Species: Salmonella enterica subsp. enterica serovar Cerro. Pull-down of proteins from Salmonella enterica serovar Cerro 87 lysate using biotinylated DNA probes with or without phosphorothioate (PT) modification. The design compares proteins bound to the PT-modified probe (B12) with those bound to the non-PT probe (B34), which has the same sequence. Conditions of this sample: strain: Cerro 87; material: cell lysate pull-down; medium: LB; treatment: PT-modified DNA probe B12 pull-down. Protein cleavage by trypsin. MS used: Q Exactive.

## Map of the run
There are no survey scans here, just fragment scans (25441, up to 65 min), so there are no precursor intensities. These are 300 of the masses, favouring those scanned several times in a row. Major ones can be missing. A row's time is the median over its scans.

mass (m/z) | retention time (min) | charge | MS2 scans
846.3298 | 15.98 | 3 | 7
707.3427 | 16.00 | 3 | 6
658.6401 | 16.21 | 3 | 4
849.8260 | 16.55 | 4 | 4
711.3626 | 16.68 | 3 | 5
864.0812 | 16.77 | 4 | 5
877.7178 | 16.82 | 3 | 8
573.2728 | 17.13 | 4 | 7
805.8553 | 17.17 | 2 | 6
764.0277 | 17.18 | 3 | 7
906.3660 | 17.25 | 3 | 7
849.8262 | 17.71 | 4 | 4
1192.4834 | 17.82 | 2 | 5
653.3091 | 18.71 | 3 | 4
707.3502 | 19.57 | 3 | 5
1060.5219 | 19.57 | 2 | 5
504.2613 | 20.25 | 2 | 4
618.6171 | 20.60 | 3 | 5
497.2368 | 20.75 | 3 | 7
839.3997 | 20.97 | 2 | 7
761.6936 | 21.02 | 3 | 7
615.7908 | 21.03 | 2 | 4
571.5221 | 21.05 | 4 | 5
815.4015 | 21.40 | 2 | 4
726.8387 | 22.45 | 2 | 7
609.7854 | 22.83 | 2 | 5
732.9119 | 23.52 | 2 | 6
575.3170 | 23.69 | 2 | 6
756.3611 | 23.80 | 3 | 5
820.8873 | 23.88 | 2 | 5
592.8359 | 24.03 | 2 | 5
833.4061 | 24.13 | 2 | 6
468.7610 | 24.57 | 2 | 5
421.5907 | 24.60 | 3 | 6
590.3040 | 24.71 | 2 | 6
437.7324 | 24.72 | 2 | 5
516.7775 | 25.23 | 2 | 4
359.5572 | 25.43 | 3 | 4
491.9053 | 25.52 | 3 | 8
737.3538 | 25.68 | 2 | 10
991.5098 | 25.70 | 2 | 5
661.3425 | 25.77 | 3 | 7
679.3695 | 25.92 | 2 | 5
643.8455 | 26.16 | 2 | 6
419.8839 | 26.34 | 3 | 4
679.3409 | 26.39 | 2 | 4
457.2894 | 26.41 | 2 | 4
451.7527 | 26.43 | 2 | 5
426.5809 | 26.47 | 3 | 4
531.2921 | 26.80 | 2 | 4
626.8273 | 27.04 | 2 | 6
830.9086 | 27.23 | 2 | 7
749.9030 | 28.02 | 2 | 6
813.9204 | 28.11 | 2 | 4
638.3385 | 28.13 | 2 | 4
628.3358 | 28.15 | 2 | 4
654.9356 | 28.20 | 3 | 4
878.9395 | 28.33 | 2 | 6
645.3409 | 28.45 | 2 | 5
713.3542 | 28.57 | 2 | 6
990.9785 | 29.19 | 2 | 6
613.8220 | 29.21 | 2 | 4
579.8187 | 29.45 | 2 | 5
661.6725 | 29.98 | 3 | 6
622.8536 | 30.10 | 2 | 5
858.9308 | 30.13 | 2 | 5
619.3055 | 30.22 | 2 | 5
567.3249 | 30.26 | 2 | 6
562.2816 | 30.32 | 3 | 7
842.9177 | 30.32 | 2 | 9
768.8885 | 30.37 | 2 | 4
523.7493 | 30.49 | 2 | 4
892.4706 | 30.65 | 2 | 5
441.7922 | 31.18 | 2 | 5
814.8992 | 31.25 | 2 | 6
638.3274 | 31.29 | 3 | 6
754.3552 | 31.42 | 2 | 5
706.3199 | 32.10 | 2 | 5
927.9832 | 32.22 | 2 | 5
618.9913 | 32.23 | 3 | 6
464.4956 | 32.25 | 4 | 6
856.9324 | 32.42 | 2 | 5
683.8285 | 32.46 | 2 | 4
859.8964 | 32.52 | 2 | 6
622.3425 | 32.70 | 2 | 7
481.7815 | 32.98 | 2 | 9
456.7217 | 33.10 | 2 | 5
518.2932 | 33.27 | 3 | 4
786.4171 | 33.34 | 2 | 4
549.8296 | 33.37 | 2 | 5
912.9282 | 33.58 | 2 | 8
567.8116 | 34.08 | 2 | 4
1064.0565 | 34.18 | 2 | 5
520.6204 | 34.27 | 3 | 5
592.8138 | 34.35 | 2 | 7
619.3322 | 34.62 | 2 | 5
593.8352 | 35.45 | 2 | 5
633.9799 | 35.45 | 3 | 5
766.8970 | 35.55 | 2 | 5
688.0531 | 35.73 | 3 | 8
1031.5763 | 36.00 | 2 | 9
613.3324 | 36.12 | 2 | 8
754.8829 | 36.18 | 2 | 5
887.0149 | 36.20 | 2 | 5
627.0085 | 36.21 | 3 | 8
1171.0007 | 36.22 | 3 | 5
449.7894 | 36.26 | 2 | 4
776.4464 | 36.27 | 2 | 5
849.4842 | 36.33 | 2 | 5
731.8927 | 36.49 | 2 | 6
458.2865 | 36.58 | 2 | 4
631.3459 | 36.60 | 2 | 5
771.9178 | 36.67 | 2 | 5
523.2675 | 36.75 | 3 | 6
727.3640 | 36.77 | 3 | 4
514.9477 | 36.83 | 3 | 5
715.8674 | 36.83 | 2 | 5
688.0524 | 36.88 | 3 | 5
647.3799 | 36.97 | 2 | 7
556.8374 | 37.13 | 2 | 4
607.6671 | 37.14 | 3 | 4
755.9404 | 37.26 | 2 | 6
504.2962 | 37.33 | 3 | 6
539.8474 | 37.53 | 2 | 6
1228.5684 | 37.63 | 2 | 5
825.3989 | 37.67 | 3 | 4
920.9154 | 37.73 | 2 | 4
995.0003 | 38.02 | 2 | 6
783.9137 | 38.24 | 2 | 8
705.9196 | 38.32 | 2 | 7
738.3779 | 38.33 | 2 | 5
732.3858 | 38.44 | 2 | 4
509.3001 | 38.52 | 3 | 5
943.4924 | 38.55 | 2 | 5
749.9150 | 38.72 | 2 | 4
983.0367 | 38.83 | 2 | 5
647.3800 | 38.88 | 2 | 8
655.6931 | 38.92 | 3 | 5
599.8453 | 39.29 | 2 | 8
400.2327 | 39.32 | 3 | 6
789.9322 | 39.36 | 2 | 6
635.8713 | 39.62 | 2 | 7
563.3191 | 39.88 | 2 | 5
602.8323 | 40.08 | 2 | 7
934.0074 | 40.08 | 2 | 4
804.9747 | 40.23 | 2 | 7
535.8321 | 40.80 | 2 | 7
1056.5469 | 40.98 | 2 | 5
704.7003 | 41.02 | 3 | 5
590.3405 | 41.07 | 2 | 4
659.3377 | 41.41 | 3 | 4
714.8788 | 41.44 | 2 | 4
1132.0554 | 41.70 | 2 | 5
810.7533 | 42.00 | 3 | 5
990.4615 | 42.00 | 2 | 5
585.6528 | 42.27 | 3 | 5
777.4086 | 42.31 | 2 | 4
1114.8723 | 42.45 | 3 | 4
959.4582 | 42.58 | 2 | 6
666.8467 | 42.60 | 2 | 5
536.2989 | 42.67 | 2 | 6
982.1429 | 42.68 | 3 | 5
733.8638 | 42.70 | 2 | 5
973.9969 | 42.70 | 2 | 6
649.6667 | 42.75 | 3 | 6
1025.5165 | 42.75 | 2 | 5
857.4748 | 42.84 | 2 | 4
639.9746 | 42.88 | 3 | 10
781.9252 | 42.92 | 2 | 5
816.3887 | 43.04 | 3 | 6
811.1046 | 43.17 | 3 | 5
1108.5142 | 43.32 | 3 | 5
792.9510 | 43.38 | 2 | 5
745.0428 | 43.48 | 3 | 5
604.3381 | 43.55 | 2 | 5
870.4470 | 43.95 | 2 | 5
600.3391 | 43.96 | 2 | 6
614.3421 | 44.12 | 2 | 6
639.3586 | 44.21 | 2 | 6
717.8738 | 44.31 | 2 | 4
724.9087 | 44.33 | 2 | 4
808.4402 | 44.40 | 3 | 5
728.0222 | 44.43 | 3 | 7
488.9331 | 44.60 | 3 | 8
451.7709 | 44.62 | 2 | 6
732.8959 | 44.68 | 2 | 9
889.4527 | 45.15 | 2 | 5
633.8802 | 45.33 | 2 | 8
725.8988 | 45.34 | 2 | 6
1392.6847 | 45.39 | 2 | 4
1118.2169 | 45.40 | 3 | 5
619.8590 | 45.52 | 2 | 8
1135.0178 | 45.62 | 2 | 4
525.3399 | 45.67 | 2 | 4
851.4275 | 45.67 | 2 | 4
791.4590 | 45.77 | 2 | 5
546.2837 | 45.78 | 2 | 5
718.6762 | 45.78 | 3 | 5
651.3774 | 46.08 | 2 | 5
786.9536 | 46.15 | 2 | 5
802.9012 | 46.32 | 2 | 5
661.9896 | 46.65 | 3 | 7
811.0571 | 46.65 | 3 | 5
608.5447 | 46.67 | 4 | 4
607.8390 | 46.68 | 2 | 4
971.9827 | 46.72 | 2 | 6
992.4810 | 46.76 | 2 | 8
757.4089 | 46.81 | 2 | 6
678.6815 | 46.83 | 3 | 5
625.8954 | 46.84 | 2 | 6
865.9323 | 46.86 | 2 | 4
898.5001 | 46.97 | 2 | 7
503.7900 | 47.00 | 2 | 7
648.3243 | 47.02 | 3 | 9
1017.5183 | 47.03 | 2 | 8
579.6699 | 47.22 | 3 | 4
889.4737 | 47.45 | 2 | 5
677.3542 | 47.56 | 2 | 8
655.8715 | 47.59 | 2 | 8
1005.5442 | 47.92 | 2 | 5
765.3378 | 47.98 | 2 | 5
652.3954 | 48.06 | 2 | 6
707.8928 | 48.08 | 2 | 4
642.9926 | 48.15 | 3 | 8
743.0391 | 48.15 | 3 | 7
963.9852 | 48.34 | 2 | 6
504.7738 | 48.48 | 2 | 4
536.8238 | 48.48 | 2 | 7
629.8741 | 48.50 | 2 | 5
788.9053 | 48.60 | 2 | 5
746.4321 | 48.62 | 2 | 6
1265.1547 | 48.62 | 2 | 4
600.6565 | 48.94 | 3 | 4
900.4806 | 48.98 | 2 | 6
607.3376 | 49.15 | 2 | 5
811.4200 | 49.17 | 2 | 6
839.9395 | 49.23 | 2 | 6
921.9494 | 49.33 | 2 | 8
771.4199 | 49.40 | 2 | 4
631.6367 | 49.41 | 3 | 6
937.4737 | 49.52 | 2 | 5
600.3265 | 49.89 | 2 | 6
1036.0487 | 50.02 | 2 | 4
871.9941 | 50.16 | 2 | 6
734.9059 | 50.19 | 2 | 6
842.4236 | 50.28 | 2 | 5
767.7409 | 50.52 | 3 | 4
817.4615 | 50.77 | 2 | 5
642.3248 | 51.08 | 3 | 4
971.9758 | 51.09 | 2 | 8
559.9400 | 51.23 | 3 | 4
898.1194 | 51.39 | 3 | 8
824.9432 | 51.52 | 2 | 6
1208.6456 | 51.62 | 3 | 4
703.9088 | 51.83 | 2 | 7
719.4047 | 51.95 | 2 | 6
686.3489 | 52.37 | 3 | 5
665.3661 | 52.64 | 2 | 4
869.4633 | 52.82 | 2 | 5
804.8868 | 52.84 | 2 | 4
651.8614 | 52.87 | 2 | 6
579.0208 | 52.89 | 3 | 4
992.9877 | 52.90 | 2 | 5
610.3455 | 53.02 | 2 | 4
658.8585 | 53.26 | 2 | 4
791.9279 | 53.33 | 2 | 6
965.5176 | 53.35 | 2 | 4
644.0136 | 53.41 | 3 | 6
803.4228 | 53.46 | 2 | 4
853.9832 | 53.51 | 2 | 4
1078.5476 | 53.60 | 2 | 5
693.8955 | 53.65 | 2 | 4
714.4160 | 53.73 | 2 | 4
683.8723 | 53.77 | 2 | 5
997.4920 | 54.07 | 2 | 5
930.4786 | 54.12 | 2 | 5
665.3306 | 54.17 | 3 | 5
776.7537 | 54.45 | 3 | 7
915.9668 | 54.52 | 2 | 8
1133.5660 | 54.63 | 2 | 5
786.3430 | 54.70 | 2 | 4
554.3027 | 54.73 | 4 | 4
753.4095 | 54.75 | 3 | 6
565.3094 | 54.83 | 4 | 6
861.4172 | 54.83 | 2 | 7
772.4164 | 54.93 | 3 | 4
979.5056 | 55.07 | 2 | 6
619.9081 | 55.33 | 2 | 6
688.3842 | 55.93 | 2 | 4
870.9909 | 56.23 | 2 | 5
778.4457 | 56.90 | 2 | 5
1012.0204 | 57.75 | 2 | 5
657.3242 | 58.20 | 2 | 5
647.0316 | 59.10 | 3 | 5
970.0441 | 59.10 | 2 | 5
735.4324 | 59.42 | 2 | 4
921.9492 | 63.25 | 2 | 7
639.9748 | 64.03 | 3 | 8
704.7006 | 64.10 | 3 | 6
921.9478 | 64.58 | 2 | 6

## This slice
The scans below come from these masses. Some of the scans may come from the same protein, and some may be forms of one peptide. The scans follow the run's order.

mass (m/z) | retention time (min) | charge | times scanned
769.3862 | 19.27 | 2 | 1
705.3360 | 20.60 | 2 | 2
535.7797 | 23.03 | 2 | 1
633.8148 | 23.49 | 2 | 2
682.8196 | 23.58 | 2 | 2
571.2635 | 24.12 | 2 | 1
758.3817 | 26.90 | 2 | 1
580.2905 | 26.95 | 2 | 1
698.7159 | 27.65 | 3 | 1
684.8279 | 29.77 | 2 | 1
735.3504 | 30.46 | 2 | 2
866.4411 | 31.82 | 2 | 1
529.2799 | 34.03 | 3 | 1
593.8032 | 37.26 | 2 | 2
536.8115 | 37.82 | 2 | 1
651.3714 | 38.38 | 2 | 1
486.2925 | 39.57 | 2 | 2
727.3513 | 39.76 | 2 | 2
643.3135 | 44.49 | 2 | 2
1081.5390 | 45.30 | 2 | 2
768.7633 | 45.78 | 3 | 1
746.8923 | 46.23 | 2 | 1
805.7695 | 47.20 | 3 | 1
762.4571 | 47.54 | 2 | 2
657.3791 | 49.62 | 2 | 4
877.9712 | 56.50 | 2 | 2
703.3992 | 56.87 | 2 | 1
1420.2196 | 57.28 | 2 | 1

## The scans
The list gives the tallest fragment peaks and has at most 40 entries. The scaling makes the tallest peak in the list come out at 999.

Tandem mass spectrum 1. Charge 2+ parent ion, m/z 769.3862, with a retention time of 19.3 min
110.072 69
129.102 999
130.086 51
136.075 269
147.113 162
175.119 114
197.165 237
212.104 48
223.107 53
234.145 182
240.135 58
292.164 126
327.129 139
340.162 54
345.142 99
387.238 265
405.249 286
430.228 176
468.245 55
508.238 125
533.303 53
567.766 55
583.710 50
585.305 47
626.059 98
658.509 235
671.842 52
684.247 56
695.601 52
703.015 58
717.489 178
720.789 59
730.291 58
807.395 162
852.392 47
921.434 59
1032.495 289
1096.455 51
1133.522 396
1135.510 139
Peak labels: 129.102 = y1-H2O, 130.086 = y1-NH3, 136.075 = imm(Y), 147.113 = y1, 234.145 = y2, 292.164 = b2, 327.129 = int PDN, 340.162 = int PNQ, 387.238 = b3-H2O, 405.249 = b3, 468.245 = y4, 807.395 = y7, 921.434 = y8, 1133.522 = y10
Hits:
- KYLPDNPNQYASK | 99%
Source protein: DNA topoisomerase 1 (topA, P0A2I1)

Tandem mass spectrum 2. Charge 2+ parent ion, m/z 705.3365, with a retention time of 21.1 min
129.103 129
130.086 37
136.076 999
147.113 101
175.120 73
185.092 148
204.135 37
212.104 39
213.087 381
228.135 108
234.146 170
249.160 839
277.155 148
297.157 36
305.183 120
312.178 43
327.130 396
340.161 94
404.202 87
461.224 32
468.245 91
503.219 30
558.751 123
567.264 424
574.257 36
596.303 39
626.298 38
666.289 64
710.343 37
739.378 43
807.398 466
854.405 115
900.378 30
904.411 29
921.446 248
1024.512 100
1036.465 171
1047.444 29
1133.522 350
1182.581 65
Against scan 1, the neutral mass is about 128.10 Da lighter. Shared peaks include scan 1's y1, y2, y4, y7, y8 and y10. Shifted by that mass: that scan's b3 to 277.155 (b2 here).
Peak labels: 129.103 = y1-H2O, 130.086 = y1-NH3, 136.076 = imm(Y), 147.113 = y1, 185.092 = int PD-CO, 212.104 = int NP, 213.087 = int PD, 234.146 = y2, 249.160 = a2, 277.155 = b2, 305.183 = y3, 327.130 = int PDN, 340.161 = int PNQ, 404.202 = y7++, 461.224 = y8++, 468.245 = y4, 558.751 = y10-NH3++, 567.264 = y10++, 574.257 = int PNQYA, 596.303 = y5, 710.343 = y6, 807.398 = y7, 904.411 = y8-NH3, 921.446 = y8, 1036.465 = y9, 1133.522 = y10
Hits:
- YLPDNPNQYASK | 99%
Source protein: DNA topoisomerase 1 (topA, P0A2I1)

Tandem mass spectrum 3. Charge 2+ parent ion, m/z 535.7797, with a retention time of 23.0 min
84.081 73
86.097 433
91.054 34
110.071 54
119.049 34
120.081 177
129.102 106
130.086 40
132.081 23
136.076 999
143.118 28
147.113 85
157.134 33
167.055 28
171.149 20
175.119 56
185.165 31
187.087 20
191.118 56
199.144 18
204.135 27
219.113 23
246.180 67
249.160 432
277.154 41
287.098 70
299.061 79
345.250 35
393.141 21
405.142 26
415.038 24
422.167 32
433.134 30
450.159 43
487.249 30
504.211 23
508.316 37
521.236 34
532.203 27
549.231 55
Peak labels: 84.081 = imm(K-NH3), 86.097 = imm(L/I), 129.102 = y1-H2O, 130.086 = y1-NH3, 136.076 = imm(Y), 147.113 = y1, 171.149 = int VV-CO, 199.144 = int VV, 246.180 = y2, 249.160 = a2, 277.154 = b2, 287.098 = int GND, 345.250 = y3, 393.141 = int NDY, 450.159 = int GNDY, 508.316 = y4
Hits:
- YLGNDYVVK | 99%
Source protein: DNA topoisomerase 1 (topA, P0A2I1)

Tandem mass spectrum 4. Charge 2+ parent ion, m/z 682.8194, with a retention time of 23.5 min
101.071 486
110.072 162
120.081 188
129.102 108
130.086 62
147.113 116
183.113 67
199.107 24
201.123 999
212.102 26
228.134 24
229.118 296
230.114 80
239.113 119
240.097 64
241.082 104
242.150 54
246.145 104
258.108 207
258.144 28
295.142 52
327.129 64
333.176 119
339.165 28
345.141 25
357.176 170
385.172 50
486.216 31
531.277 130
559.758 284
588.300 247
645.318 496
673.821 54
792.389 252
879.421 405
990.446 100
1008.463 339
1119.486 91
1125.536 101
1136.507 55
Peak labels: 101.071 = imm(Q), 120.081 = imm(F), 129.102 = y1-H2O, 130.086 = y1-NH3, 147.113 = y1, 199.107 = int PT, 201.123 = a2, 212.102 = int GGP, 229.118 = b2, 230.114 = int QE-CO, 240.097 = int QE-H2O, 242.150 = int LQ, 258.108 = int QE, 258.144 = y2-H2O, 327.129 = int QES-H2O, 333.176 = y3, 339.165 = b3-H2O, 345.141 = int QES, 357.176 = b3, 385.172 = int PTGE, 486.216 = b4, 531.277 = y5, 559.758 = y11-H2O++, 588.300 = y6, 645.318 = y7, 792.389 = y8, 879.421 = y9, 990.446 = y10-H2O, 1008.463 = y10, 1119.486 = y11-NH3
Hits:
- DLQESFGGPTGEK | 99%
Source protein: Chaperone protein DnaJ (dnaJ, P0A1G7)

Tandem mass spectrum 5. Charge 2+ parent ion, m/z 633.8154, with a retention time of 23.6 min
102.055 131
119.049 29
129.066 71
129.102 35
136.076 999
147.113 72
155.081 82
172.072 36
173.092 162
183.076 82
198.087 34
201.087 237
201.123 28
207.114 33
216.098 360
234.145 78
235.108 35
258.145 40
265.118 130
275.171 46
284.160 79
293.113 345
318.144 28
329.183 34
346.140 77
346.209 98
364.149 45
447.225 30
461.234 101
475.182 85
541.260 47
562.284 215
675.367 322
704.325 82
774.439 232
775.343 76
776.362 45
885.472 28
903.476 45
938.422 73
Peak labels: 102.055 = a1, 129.102 = y1-H2O, 136.076 = imm(Y), 147.113 = y1, 173.092 = a2, 183.076 = b2-H2O, 201.087 = b2, 207.114 = int AY-CO, 235.108 = int AY, 258.145 = y2-NH3, 265.118 = int YE-CO, 275.171 = y2, 293.113 = int YE, 329.183 = y3-NH3, 346.140 = b3-H2O, 346.209 = y3, 364.149 = b3, 461.234 = y4, 475.182 = b4-H2O, 562.284 = y5, 675.367 = y6, 774.439 = y7, 885.472 = y8-H2O, 903.476 = y8
Hits:
- EAYEVLTDAQK | 99%
Source protein: Chaperone protein DnaJ (dnaJ, P0A1G7)

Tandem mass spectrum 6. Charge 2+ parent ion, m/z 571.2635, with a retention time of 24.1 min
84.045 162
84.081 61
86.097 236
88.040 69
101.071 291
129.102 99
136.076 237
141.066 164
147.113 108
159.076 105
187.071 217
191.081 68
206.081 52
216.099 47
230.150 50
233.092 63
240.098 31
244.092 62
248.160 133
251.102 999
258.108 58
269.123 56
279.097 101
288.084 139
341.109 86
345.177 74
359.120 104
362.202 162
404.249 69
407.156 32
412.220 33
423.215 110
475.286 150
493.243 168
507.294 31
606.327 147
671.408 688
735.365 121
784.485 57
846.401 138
Peak labels: 84.045 = imm(E-H2O), 84.081 = imm(K-NH3), 86.097 = imm(L/I), 88.040 = a1, 101.071 = imm(Q), 129.102 = y1-H2O, 136.076 = imm(Y), 147.113 = y1, 216.099 = int NT, 230.150 = y2-H2O, 240.098 = int QE-H2O, 248.160 = y2, 251.102 = a2, 258.108 = int QE, 279.097 = b2, 345.177 = y3-NH3, 362.202 = y3, 407.156 = b3, 423.215 = y7-H2O++, 493.243 = y4, 606.327 = y5, 735.365 = y6, 846.401 = y7-NH3
Hits:
- DYQELMNTK | 99%
Source protein: Keratin, type II cytoskeletal 1 (KRT1, P04264, Homo sapiens) (or a close relative), a common contaminant

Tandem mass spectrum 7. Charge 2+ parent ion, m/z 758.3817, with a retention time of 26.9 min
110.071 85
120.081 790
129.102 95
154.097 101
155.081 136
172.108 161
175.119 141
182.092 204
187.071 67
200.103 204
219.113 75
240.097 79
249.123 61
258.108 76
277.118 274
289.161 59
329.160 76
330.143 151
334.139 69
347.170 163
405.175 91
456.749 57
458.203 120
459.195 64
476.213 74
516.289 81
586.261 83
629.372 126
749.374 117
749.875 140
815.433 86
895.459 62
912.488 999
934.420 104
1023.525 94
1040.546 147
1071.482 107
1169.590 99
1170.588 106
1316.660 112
Peak labels: 120.081 = imm(F), 155.081 = int PG, 172.108 = a2, 175.119 = y1, 182.092 = b2-H2O, 187.071 = int GE, 200.103 = b2, 219.113 = int AF, 240.097 = int EQ-H2O, 249.123 = int FE-CO, 258.108 = int EQ, 277.118 = int FE, 289.161 = y2, 329.160 = b3-H2O, 330.143 = b3-NH3, 347.170 = b3, 405.175 = int FEQ, 456.749 = y8++, 458.203 = b4-H2O, 476.213 = b4, 516.289 = y4, 586.261 = b5-H2O, 629.372 = y5, 749.374 = p-H2O++, 749.875 = p-H2O++ 13C, 815.433 = y7, 895.459 = y8-NH3, 912.488 = y8, 1023.525 = y9-NH3, 1040.546 = y9, 1169.590 = y10, 1170.588 = y10 13C, 1316.660 = y11
Hits:
- QAFEQPGELNINR | 99%
Source protein: DNA topoisomerase 1 (topA, P0A2I1)

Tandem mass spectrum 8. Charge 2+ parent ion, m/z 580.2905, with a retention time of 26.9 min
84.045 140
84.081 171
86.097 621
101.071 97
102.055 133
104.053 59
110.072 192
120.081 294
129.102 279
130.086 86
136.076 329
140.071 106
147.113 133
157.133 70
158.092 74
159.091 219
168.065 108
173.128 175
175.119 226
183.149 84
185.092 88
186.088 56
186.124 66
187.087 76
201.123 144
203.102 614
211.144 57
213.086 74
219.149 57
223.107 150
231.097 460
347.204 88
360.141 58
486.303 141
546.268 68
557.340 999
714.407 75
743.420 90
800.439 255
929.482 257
Peak labels: 84.045 = imm(E-H2O), 86.097 = imm(L/I), 102.055 = imm(E), 158.092 = y1-NH3, 159.091 = imm(W), 175.119 = y1, 183.149 = int PI-CO, 203.102 = a2, 211.144 = int PI, 213.086 = b2-H2O, 231.097 = b2, 347.204 = y3, 360.141 = b3, 557.340 = y5, 743.420 = y6, 800.439 = y7, 929.482 = y8
Hits:
- TEEGWPIATR | 99%
Source protein: HNH endonuclease (A6E75_10355, A0A2T9Q6E2)

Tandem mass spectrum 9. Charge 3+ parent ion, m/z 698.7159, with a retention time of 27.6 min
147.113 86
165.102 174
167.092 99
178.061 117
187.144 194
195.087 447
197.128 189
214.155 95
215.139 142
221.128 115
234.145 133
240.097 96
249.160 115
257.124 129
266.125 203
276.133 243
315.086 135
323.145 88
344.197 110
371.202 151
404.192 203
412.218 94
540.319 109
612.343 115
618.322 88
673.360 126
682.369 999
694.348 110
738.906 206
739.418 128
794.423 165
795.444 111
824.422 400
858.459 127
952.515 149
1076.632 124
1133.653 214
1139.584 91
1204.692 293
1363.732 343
Peak labels: 147.113 = y1, 187.144 = a2, 197.128 = b2-H2O, 215.139 = b2, 234.145 = y2, 257.124 = int QQ, 276.133 = int FQ, 344.197 = b3-H2O, 371.202 = y3, 404.192 = int FQQ, 412.218 = int PGTGV, 612.343 = y5, 618.322 = b5, 673.360 = y13-H2O++, 682.369 = y13++, 738.906 = y14++, 794.423 = y15-NH3++, 824.422 = y7, 858.459 = y16-NH3++, 952.515 = y8, 1363.732 = y13
Hits:
- LTFQQLPGTGVKPDQLHSK | 99%
Source protein: 2-oxoglutarate dehydrogenase E1 component (sucA, A0A2T9QAK0)

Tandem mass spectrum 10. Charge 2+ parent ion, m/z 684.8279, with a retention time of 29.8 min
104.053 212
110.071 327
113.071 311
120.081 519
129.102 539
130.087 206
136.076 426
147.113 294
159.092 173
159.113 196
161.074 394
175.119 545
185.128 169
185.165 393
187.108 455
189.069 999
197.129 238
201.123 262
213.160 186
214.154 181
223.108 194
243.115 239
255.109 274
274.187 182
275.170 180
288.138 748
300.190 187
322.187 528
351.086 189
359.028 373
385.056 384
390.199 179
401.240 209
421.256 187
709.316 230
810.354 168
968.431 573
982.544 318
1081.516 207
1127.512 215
Peak labels: 104.053 = imm(M), 120.081 = imm(F), 129.102 = y1-H2O, 130.087 = y1-NH3, 147.113 = y1, 161.074 = a2, 185.165 = int VI-CO, 187.108 = y2-NH3, 189.069 = b2, 213.160 = int VI, 275.170 = y3, 288.138 = b3, 390.199 = y4, 709.316 = y7, 968.431 = y10, 1081.516 = y11
Hits:
- GMVIGTTGFDDAGK | 99%
Source protein: 4-hydroxy-tetrahydrodipicolinate reductase (dapB, Q8ZRX8)

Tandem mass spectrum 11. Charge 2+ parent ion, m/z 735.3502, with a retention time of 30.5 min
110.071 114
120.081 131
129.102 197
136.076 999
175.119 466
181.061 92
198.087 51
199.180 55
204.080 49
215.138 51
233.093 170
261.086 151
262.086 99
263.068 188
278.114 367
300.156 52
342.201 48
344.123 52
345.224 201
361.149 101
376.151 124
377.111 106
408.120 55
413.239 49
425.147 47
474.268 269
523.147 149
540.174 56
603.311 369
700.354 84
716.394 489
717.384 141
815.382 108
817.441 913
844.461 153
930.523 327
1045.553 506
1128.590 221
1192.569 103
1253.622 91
Peak labels: 136.076 = imm(Y), 175.119 = y1, 215.138 = int LT, 261.086 = b2-NH3, 262.086 = int NM[Oxidation], 263.068 = int M[Oxidation]D, 278.114 = b2, 300.156 = int EAV, 345.224 = y3, 361.149 = b3-CH4SO, 376.151 = int M[Oxidation]DL, 377.111 = int NM[Oxidation]D, 408.120 = b3-NH3, 425.147 = b3, 474.268 = y4, 523.147 = b4-NH3, 540.174 = b4, 603.311 = y5, 716.394 = y6, 817.441 = y7, 930.523 = y8, 1045.553 = y9, 1128.590 = y10-CH4SO
Hits:
- YNM[Oxidation]DLTLEEAVR | 99%
Source protein: Chaperone protein DnaJ (dnaJ, P0A1G7)

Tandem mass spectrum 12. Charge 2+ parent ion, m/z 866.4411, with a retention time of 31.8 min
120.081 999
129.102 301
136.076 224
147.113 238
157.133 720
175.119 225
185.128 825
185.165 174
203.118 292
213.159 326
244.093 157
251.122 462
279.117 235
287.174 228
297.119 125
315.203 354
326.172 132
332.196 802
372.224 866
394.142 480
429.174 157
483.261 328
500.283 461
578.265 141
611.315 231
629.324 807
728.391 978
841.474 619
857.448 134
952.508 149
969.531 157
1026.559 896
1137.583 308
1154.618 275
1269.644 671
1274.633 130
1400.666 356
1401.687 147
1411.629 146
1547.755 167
Peak labels: 120.081 = imm(F), 129.102 = y1-H2O, 147.113 = y1, 157.133 = a2, 185.128 = b2, 185.165 = int IV-CO, 213.159 = int IV, 244.093 = int DQ, 251.122 = int FM-CO, 279.117 = int FM, 315.203 = y3, 332.196 = b3, 372.224 = y4, 394.142 = int FMD, 429.174 = int DQGQ, 483.261 = y5-NH3, 500.283 = y5, 578.265 = b5, 611.315 = y6-H2O, 629.324 = y6, 728.391 = y7, 841.474 = y8, 952.508 = y9-NH3, 969.531 = y9, 1026.559 = y10, 1137.583 = y11-NH3, 1154.618 = y11, 1269.644 = y12, 1547.755 = y14
Hits:
- AIFMDQGQIVEQGPAK | 99%
Source protein: L-cystine ABC transporter ATP-binding protein YecC (yecC, A0A2T9Q4D0)

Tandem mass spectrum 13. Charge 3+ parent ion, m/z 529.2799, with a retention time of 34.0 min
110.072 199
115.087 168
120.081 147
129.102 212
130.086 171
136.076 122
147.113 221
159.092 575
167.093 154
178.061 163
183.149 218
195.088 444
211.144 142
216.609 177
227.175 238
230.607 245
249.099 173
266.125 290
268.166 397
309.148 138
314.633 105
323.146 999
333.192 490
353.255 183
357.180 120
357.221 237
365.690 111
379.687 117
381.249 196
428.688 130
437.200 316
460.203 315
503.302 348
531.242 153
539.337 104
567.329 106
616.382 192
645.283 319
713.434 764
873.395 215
Peak labels: 110.072 = imm(H), 129.102 = y1-H2O, 130.086 = y1-NH3, 147.113 = y1, 159.092 = imm(W), 167.093 = a2, 183.149 = int PL-CO, 195.088 = b2, 211.144 = int PL, 230.607 = b4++, 266.125 = b5++, 268.166 = int PLG, 314.633 = b6-NH3++, 323.146 = b3, 333.192 = y2, 357.221 = y6++, 379.687 = b7++, 381.249 = int PLGL, 428.688 = b8-NH3++, 437.200 = b8++, 460.203 = b4, 503.302 = y4, 531.242 = b5, 567.329 = int PLGLW, 616.382 = y5, 645.283 = b6, 713.434 = y6, 873.395 = b8
Hits:
- GHQHANLDPLGLWK | 99%
Source protein: 2-oxoglutarate dehydrogenase E1 component (sucA, A0A2T9QAK0)

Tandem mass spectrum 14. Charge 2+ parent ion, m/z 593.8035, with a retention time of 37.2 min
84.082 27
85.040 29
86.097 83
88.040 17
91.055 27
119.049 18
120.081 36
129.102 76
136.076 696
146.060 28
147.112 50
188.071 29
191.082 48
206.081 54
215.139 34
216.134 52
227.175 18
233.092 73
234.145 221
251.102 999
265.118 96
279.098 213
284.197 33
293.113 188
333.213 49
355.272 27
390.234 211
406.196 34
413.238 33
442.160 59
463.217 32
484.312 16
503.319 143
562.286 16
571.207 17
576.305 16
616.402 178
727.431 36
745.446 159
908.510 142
Peak labels: 84.082 = imm(K-NH3), 86.097 = imm(L/I), 88.040 = a1, 129.102 = y1-H2O, 136.076 = imm(Y), 147.112 = y1, 216.134 = y2-H2O, 227.175 = int IL, 234.145 = y2, 251.102 = a2, 265.118 = int YE-CO, 279.098 = b2, 284.197 = int ILG, 293.113 = int YE, 333.213 = y3, 390.234 = y4, 406.196 = int YEI, 413.238 = int EILG, 442.160 = b3, 503.319 = y5, 571.207 = b4, 616.402 = y6, 727.431 = y7-H2O, 745.446 = y7, 908.510 = y8
Hits:
- DYYEILGVSK | 99%
Source protein: Chaperone protein DnaJ (dnaJ, P0A1G7)

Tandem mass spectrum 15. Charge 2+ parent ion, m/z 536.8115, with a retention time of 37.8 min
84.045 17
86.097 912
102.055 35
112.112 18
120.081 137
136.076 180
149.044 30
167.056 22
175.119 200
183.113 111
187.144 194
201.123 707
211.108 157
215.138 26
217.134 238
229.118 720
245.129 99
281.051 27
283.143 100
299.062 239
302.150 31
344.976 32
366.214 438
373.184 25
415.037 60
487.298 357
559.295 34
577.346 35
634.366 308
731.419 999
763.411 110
Peak labels: 84.045 = imm(E-H2O), 86.097 = imm(L/I), 102.055 = a1, 120.081 = imm(F), 175.119 = y1, 201.123 = a2, 211.108 = b2-H2O, 217.134 = int PF-CO, 229.118 = b2, 245.129 = int PF, 302.150 = int PFG, 366.214 = y7++, 373.184 = int PFGA, 487.298 = y5, 634.366 = y6, 731.419 = y7
Hits:
- EVIPFGAALR | 90%
Source protein: 2-oxoglutarate dehydrogenase E1 component (sucA, A0A2T9QAK0)

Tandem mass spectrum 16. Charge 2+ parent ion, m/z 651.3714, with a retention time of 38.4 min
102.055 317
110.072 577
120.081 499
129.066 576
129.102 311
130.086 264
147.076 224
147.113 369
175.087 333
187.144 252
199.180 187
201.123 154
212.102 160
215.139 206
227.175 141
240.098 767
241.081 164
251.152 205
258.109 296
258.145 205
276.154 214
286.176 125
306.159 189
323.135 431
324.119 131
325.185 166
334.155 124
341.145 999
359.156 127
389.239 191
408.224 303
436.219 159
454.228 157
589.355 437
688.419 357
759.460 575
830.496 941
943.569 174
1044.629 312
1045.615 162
Peak labels: 102.055 = a1, 129.102 = y1-H2O, 130.086 = y1-NH3, 147.113 = y1, 187.144 = int TL-CO, 199.180 = int LL-CO, 201.123 = int SL, 215.139 = int TL, 227.175 = int LL, 240.098 = b2-H2O, 241.081 = b2-NH3, 258.109 = b2, 258.145 = y2-H2O, 276.154 = y2, 286.176 = int TLA, 341.145 = b3-H2O, 359.156 = b3, 389.239 = y3, 454.228 = b4-H2O, 589.355 = y5, 688.419 = y6, 759.460 = y7, 830.496 = y8, 1044.629 = y10
Hits:
- EQTLAAVSLLEK | 99%
Source protein: DNA topoisomerase 1 (topA, P0A2I1)

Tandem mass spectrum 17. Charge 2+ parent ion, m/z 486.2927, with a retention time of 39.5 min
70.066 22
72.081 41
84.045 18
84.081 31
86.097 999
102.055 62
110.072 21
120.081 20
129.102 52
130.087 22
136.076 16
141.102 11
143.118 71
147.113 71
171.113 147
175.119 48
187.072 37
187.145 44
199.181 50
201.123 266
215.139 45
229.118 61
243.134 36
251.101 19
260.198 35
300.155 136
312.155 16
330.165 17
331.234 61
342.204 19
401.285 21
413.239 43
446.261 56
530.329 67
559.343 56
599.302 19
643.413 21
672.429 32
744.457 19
Peak labels: 84.045 = imm(E-H2O), 84.081 = imm(K-NH3), 86.097 = imm(L/I), 102.055 = imm(E), 129.102 = y1-H2O, 130.087 = y1-NH3, 143.118 = a2, 147.113 = y1, 171.113 = b2, 187.072 = int GE, 201.123 = int LD-CO, 215.139 = int EL-CO, 229.118 = int LD, 243.134 = int EL, 260.198 = y2, 300.155 = b3, 331.234 = y3, 342.204 = int LLD, 413.239 = b4, 446.261 = y4, 559.343 = y5, 672.429 = y6
Hits:
- LGELLDALK | 99%
Source protein: 2-oxoglutarate dehydrogenase E1 component (sucA, A0A2T9QAK0)

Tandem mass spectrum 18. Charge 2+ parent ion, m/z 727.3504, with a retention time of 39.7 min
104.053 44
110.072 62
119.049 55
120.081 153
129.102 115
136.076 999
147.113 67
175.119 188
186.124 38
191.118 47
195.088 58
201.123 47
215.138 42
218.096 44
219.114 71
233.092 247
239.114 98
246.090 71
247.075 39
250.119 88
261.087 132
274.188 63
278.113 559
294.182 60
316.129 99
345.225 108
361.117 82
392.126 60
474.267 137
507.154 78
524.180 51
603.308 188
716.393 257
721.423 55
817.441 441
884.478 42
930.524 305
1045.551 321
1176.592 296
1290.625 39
Against scan 11, this peptide measures about 16.00 Da lighter. Shared peaks include that scan's y1, y3, y4, y5, y6, y7, y8 and y9. Moved by the same mass: scan 11's b4 to 524.180.
Peak labels: 104.053 = imm(M), 136.076 = imm(Y), 175.119 = y1, 215.138 = int LT, 218.096 = int NM-CO, 246.090 = int NM, 247.075 = int MD, 250.119 = a2, 261.087 = b2-NH3, 274.188 = y2, 278.113 = b2, 345.225 = y3, 361.117 = int NMD, 392.126 = b3-NH3, 474.267 = y4, 507.154 = b4-NH3, 524.180 = b4, 603.308 = y5, 716.393 = y6, 817.441 = y7, 930.524 = y8, 1045.551 = y9, 1176.592 = y10, 1290.625 = y11
Hits:
- YNMDLTLEEAVR | 99%
Source protein: Chaperone protein DnaJ (dnaJ, P0A1G7)

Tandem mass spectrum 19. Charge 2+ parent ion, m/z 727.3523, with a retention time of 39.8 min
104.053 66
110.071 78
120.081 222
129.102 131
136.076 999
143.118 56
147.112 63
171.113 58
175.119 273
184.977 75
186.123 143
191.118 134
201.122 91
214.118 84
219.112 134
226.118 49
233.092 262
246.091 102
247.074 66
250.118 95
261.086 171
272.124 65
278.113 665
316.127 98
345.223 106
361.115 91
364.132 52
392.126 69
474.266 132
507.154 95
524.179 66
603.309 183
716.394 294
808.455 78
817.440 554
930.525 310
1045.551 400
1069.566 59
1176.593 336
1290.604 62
The same precursor as scan 18 and at about the same time. The peaks in common include scan 18's y3, y4, y5, y6, y7, y8, y9 and y10.
Peak labels: 104.053 = imm(M), 136.076 = imm(Y), 143.118 = int AV-CO, 171.113 = int AV, 175.119 = y1, 246.091 = int NM, 247.074 = int MD, 250.118 = a2, 261.086 = b2-NH3, 278.113 = b2, 345.223 = y3, 361.115 = int NMD, 392.126 = b3-NH3, 474.266 = y4, 507.154 = b4-NH3, 524.179 = b4, 603.309 = y5, 716.394 = y6, 817.440 = y7, 930.525 = y8, 1045.551 = y9, 1176.593 = y10
Hits:
- YNMDLTLEEAVR | 99%
Source protein: Chaperone protein DnaJ (dnaJ, P0A1G7)

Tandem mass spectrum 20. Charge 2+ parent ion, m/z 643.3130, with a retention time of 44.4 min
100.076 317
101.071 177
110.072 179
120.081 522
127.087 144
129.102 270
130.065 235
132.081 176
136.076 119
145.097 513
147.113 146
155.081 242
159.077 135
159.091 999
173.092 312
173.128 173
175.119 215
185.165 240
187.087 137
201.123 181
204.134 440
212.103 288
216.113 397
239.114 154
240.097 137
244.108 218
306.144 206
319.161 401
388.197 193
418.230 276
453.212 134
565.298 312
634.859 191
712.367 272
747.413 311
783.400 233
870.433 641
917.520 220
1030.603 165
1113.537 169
Peak labels: 120.081 = imm(F), 129.102 = y1-H2O, 145.097 = a2, 147.113 = y1, 155.081 = b2-H2O, 159.077 = int TG, 159.091 = imm(W), 173.092 = b2, 204.134 = y2, 212.103 = b3-H2O, 216.113 = int GW-CO, 244.108 = int GW, 306.144 = int SAF, 319.161 = y3, 418.230 = y4, 453.212 = int SAFF, 565.298 = y5, 712.367 = y6, 783.400 = y7, 870.433 = y8, 1113.537 = y10
Hits:
- ATGWSAFFVDGK | 99%
Source protein: DNA topoisomerase 1 (topA, P0A2I1)

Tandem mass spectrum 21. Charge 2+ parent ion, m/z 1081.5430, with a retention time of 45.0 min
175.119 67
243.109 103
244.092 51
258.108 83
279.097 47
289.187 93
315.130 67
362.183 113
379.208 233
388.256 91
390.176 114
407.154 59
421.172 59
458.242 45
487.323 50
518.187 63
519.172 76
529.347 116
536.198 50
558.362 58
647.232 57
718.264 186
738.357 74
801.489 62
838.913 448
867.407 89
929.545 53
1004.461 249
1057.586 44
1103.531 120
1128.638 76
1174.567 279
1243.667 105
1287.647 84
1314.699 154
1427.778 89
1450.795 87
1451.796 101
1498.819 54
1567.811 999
Peak labels: 258.108 = b2, 289.187 = y3, 315.130 = int DQA, 388.256 = y4, 407.154 = int YDQ, 421.172 = b3, 487.323 = y5, 518.187 = b4-H2O, 519.172 = b4-NH3, 536.198 = b4, 558.362 = y6, 647.232 = b5-NH3, 718.264 = b6-NH3, 801.489 = y9, 929.545 = y10, 1128.638 = y12, 1243.667 = y13, 1314.699 = y14, 1427.778 = y15, 1498.819 = y16
Hits:
- QEYDQALADAQQATAAVVAAK | 99%
Source protein: Multidrug efflux RND transporter periplasmic adaptor subunit AcrA (acrA, A0A2T9Q8I2)

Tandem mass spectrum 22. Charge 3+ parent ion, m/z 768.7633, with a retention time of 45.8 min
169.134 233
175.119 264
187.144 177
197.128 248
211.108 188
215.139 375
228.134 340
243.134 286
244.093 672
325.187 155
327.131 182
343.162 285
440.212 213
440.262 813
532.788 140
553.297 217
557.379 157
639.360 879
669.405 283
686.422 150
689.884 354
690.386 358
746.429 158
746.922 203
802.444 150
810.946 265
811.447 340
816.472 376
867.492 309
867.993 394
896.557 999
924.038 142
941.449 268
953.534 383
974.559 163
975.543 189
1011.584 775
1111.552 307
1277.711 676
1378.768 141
Peak labels: 169.134 = int PV-CO, 175.119 = y1, 187.144 = int LT-CO, 197.128 = int PV, 215.139 = int LT, 228.134 = int VQ, 243.134 = int LE, 244.093 = b3, 325.187 = int PVQ, 440.212 = b5-H2O, 440.262 = y4, 532.788 = y9-NH3++, 553.297 = b6-H2O, 639.360 = y11++, 669.405 = y6, 689.884 = y12++, 690.386 = y12++ 13C, 746.429 = y13++, 810.946 = y14++, 811.447 = y14++ 13C, 816.472 = y7, 867.492 = y15++, 867.993 = y15++ 13C, 924.038 = y16++, 953.534 = y8, 974.559 = y17++, 1277.711 = y11, 1378.768 = y12
Hits:
- GDALTLLELTPVQHFTKPPAR | 99%
Source protein: a variant or close relative of DNA topoisomerase 1 (topA, P0A2I1)

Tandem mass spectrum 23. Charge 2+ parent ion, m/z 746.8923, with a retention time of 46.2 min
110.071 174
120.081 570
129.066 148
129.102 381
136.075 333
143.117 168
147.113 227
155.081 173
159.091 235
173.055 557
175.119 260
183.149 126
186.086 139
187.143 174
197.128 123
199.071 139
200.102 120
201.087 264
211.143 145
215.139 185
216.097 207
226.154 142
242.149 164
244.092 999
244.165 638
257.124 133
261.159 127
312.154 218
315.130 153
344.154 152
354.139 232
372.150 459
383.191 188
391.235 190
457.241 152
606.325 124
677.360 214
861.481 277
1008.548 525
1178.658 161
Peak labels: 120.081 = imm(F), 129.066 = int GA, 129.102 = y1-H2O, 147.113 = y1, 173.055 = b2, 186.086 = int AN, 200.102 = int GAA, 216.097 = a3, 226.154 = y2-H2O, 242.149 = int AGI, 244.092 = b3, 244.165 = y2, 257.124 = int AAN, 261.159 = int IF, 315.130 = b4, 344.154 = a5, 354.139 = b5-H2O, 372.150 = b5, 391.235 = y3, 606.325 = y5, 677.360 = y6, 861.481 = y8, 1008.548 = y9, 1178.658 = y11
Hits:
- DGAAGIFLAANTFPK | 99%
Source protein: DNA topoisomerase 1 (topA, P0A2I1)

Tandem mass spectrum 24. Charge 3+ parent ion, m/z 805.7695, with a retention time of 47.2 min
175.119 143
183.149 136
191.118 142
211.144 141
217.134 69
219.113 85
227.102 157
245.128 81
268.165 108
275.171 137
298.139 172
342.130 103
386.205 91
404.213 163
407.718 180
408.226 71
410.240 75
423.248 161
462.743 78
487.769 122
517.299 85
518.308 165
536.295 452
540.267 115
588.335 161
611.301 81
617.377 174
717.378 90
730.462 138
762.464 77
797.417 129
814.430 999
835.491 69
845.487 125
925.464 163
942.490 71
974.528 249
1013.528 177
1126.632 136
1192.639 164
Peak labels: 183.149 = int PL-CO, 191.118 = a2, 211.144 = int PL, 219.113 = b2, 227.102 = int EP, 268.165 = int PGI, 275.171 = y3, 298.139 = int PEA, 342.130 = int DEP, 386.205 = y4-H2O, 404.213 = y4, 407.718 = y8++, 410.240 = int PLAQ, 462.743 = y9-H2O++, 517.299 = y5, 518.308 = int PGIIH, 540.267 = int PEALE, 588.335 = y6, 611.301 = int PEALEA, 617.377 = int PGIIHV, 717.378 = y7, 814.430 = y8, 835.491 = b8, 925.464 = y9-NH3, 942.490 = y9, 1013.528 = y10, 1192.639 = b11
Hits:
- FAPGIIHVIDEPLAQPEALEAGK | 99%
Source protein: D-threonate 4-phosphate dehydrogenase (pdxA2, P58718)

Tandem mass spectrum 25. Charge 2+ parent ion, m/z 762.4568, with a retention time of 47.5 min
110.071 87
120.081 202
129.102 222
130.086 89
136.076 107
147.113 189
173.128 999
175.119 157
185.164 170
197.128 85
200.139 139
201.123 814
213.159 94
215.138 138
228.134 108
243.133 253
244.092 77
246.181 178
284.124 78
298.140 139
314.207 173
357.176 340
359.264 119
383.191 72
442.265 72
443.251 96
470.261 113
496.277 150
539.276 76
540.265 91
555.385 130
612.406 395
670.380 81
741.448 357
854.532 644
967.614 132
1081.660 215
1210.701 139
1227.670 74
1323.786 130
Peak labels: 129.102 = y1-H2O, 130.086 = y1-NH3, 147.113 = y1, 173.128 = a2, 185.164 = int VL-CO, 197.128 = int PV, 200.139 = int NI-CO, 201.123 = b2, 213.159 = int VL, 215.138 = int LE-CO, 228.134 = int NI, 243.133 = int LE, 244.092 = int EN, 246.181 = y2, 284.124 = int EGP, 314.207 = b3, 357.176 = int LEN, 359.264 = y3, 383.191 = int EGPV, 443.251 = b4, 470.261 = int LENI, 539.276 = b5-H2O, 540.265 = b5-NH3, 555.385 = y5, 612.406 = y6, 670.380 = b6, 741.448 = y7, 854.532 = y8, 967.614 = y9, 1081.660 = y10, 1210.701 = y11, 1323.786 = y12
Hits:
- TVLENIIEGPVIVK | 99%
Source protein: L-cystine ABC transporter ATP-binding protein YecC (yecC, A0A2T9Q4D0)

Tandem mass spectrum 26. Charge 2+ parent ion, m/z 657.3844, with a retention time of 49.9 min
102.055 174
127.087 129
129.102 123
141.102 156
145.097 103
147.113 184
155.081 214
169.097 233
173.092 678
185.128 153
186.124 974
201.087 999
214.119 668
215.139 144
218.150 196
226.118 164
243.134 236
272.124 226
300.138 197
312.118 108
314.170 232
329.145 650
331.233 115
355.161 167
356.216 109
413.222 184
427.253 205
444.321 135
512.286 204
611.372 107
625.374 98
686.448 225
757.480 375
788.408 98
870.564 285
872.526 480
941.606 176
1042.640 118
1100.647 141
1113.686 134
Peak labels: 102.055 = imm(E), 129.102 = y1-H2O, 147.113 = y1, 173.092 = a2, 201.087 = b2, 218.150 = y2, 272.124 = b3, 314.170 = int ALE, 331.233 = y3, 355.161 = b4-H2O, 356.216 = int LEL, 427.253 = int LALE, 444.321 = y4, 686.448 = y6, 757.480 = y7, 870.564 = y8, 941.606 = y9, 1042.640 = y10, 1113.686 = y11
Hits:
- AEATALALELLAK | 99%
Source protein: L-cystine ABC transporter ATP-binding protein YecC (yecC, A0A2T9Q4D0)

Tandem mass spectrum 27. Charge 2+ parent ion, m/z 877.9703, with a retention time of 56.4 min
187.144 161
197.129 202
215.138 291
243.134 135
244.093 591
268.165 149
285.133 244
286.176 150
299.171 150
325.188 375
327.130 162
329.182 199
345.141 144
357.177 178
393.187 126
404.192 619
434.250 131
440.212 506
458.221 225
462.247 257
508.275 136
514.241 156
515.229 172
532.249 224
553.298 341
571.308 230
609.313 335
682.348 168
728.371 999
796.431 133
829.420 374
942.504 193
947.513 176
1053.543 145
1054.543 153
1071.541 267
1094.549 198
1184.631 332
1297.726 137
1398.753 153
Against scan 22, the neutral mass is about 549.34 Da lighter. Shared peaks include that scan's b3. Shifted by that mass: that scan's y8 to 404.192 (y3 here), y11 to 728.371 (y6 here), y12 to 829.420 (y7 here).
Peak labels: 187.144 = int LT-CO, 197.129 = int PV, 215.138 = int LT, 243.134 = int LE, 244.093 = b3, 268.165 = int ALT-H2O, 285.133 = int HF, 286.176 = int ALT, 325.188 = int PVQ, 329.182 = a4, 357.177 = b4, 404.192 = y3, 440.212 = b5-H2O, 458.221 = b5, 462.247 = int PVQH, 514.241 = y4-H2O, 515.229 = y4-NH3, 532.249 = y4, 553.298 = b6-H2O, 571.308 = b6, 609.313 = int PVQHF, 728.371 = y6, 829.420 = y7, 942.504 = y8, 1053.543 = y9-H2O, 1054.543 = y9-H2O 13C, 1071.541 = y9, 1184.631 = y10, 1297.726 = y11, 1398.753 = y12
Hits:
- GDALTLLELTPVQHFT | 99%
Source protein: a variant or close relative of DNA topoisomerase 1 (topA, P0A2I1)

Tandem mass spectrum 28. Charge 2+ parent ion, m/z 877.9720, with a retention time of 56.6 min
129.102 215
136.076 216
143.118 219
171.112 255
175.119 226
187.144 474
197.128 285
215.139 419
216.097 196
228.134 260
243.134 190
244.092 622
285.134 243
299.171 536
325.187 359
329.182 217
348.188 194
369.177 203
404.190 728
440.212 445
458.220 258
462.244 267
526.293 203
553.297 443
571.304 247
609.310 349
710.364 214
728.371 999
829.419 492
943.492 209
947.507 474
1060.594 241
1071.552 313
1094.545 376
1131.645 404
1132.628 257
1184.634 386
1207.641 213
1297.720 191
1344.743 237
Same precursor as scan 27 and at about the same time. The peaks in common include that scan's b5, b6, y3, y6, y7, y9, y10 and y11.
Peak labels: 187.144 = int LT-CO, 197.128 = int PV, 215.139 = int LT, 216.097 = a3, 228.134 = int VQ, 243.134 = int LE, 244.092 = b3, 285.134 = int HF, 325.187 = int PVQ, 404.190 = y3, 440.212 = b5-H2O, 458.220 = b5, 462.244 = int PVQH, 553.297 = b6-H2O, 571.304 = b6, 609.310 = int PVQHF, 710.364 = y6-H2O, 728.371 = y6, 829.419 = y7, 1071.552 = y9, 1184.634 = y10, 1297.720 = y11
Hits:
- GDALTLLELTPVQHFT | 90%
Source protein: a variant or close relative of DNA topoisomerase 1 (topA, P0A2I1)

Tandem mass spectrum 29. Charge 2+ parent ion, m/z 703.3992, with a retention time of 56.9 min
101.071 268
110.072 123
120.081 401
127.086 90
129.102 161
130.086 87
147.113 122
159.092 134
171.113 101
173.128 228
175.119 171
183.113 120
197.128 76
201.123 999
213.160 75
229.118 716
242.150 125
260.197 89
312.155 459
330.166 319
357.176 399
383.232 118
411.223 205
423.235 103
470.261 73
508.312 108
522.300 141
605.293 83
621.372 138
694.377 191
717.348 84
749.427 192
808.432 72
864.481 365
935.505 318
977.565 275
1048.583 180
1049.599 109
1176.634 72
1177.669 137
Peak labels: 120.081 = imm(F), 129.102 = y1-H2O, 130.086 = y1-NH3, 147.113 = y1, 171.113 = int IG, 201.123 = a2, 213.160 = int VI, 229.118 = b2, 242.150 = int GIA, 260.197 = y2, 312.155 = b3-H2O, 330.166 = b3, 357.176 = int GIAD, 411.223 = b4-H2O, 508.312 = y4, 694.377 = y6, 864.481 = y8, 977.565 = y9
Hits:
- VETVIGIADTFLK | 99%
Source protein: D-threonate 4-phosphate dehydrogenase (pdxA2, P58718)

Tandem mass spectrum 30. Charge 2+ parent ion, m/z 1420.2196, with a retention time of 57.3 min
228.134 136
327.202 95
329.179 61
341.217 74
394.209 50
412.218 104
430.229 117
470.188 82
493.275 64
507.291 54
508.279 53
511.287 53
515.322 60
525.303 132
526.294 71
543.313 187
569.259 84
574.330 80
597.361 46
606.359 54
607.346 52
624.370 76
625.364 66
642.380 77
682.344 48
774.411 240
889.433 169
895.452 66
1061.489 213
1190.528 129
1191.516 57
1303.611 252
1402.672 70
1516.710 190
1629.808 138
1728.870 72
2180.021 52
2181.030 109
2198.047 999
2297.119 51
Peak labels: 228.134 = int IN, 327.202 = int NLV, 329.179 = int TIN, 341.217 = int INL, 412.218 = b4-H2O, 430.229 = b4, 470.188 = int PENE, 515.322 = a5, 525.303 = b5-H2O, 526.294 = b5-NH3, 543.313 = b5, 569.259 = int PENEV, 574.330 = y5, 624.370 = b6-H2O, 625.364 = b6-NH3, 642.380 = b6, 682.344 = int PENEVL, 774.411 = y7, 889.433 = y8, 1061.489 = y10, 1190.528 = y11, 1303.611 = y12, 1402.672 = y13, 1516.710 = y14, 1629.808 = y15, 1728.870 = y16, 2180.021 = y20-H2O, 2181.030 = y20-NH3, 2198.047 = y20, 2297.119 = y21
Hits:
- TTINLVPENEVLNVLEGDDAETNALR | 99%
Source protein: DNA topoisomerase 1 (topA, P0A2I1)

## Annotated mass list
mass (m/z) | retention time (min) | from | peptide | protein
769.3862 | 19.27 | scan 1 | KYLPDNPNQYASK | topA
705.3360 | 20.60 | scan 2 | YLPDNPNQYASK | topA
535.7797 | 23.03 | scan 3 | YLGNDYVVK | topA
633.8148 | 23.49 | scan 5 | EAYEVLTDAQK | dnaJ
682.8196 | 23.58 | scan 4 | DLQESFGGPTGEK | dnaJ
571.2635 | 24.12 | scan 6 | DYQELMNTK | KRT1 of Homo sapiens (or a close relative), a contaminant
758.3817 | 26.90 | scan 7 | QAFEQPGELNINR | topA
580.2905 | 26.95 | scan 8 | TEEGWPIATR | HNH endonuclease (A0A2T9Q6E2)
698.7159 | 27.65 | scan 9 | LTFQQLPGTGVKPDQLHSK | sucA
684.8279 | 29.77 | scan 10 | GMVIGTTGFDDAGK | dapB
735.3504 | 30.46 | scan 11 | YNM[Oxidation]DLTLEEAVR | dnaJ
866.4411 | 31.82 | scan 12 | AIFMDQGQIVEQGPAK | yecC
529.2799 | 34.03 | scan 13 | GHQHANLDPLGLWK | sucA
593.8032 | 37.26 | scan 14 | DYYEILGVSK | dnaJ
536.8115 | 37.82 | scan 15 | EVIPFGAALR | sucA
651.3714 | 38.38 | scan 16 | EQTLAAVSLLEK | topA
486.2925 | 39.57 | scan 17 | LGELLDALK | sucA
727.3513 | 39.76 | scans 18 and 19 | YNMDLTLEEAVR | dnaJ
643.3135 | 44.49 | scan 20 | ATGWSAFFVDGK | topA
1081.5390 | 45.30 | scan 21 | QEYDQALADAQQATAAVVAAK | acrA
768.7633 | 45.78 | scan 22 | GDALTLLELTPVQHFTKPPAR | a variant or close relative of topA
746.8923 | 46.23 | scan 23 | DGAAGIFLAANTFPK | topA
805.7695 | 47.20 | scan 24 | FAPGIIHVIDEPLAQPEALEAGK | pdxA2
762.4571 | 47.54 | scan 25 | TVLENIIEGPVIVK | yecC
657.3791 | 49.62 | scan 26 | AEATALALELLAK | yecC
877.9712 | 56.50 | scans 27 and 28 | GDALTLLELTPVQHFT | a variant or close relative of topA
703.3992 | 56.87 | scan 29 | VETVIGIADTFLK | pdxA2
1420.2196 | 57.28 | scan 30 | TTINLVPENEVLNVLEGDDAETNALR | topA

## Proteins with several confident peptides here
- Scans 1, 2, 3, 7, 16, 20, 22, 23, 27, 28 and 30: 10 peptides of DNA topoisomerase 1 (topA, P0A2I1) or of its close relatives.
- Scans 4, 5, 11, 14, 18 and 19: 4 peptides of Chaperone protein DnaJ (dnaJ, P0A1G7). These scans cover residues 5-14, 52-62, 122-133 and 346-358 of its 379 residues.
- Scans 9, 13, 15 and 17: 4 peptides of 2-oxoglutarate dehydrogenase E1 component (sucA, A0A2T9QAK0). These scans cover residues 43-61, 103-116, 153-161 and 891-900 of its 933 residues.
- Scans 12, 25 and 26: 3 peptides of L-cystine ABC transporter ATP-binding protein YecC (yecC, A0A2T9Q4D0). These scans cover residues 101-114, 119-131 and 214-229 of its 250 residues.
- Scans 24 and 29: 2 peptides of D-threonate 4-phosphate dehydrogenase (pdxA2, P58718). These scans cover residues 69-91 and 184-196 of its 327 residues.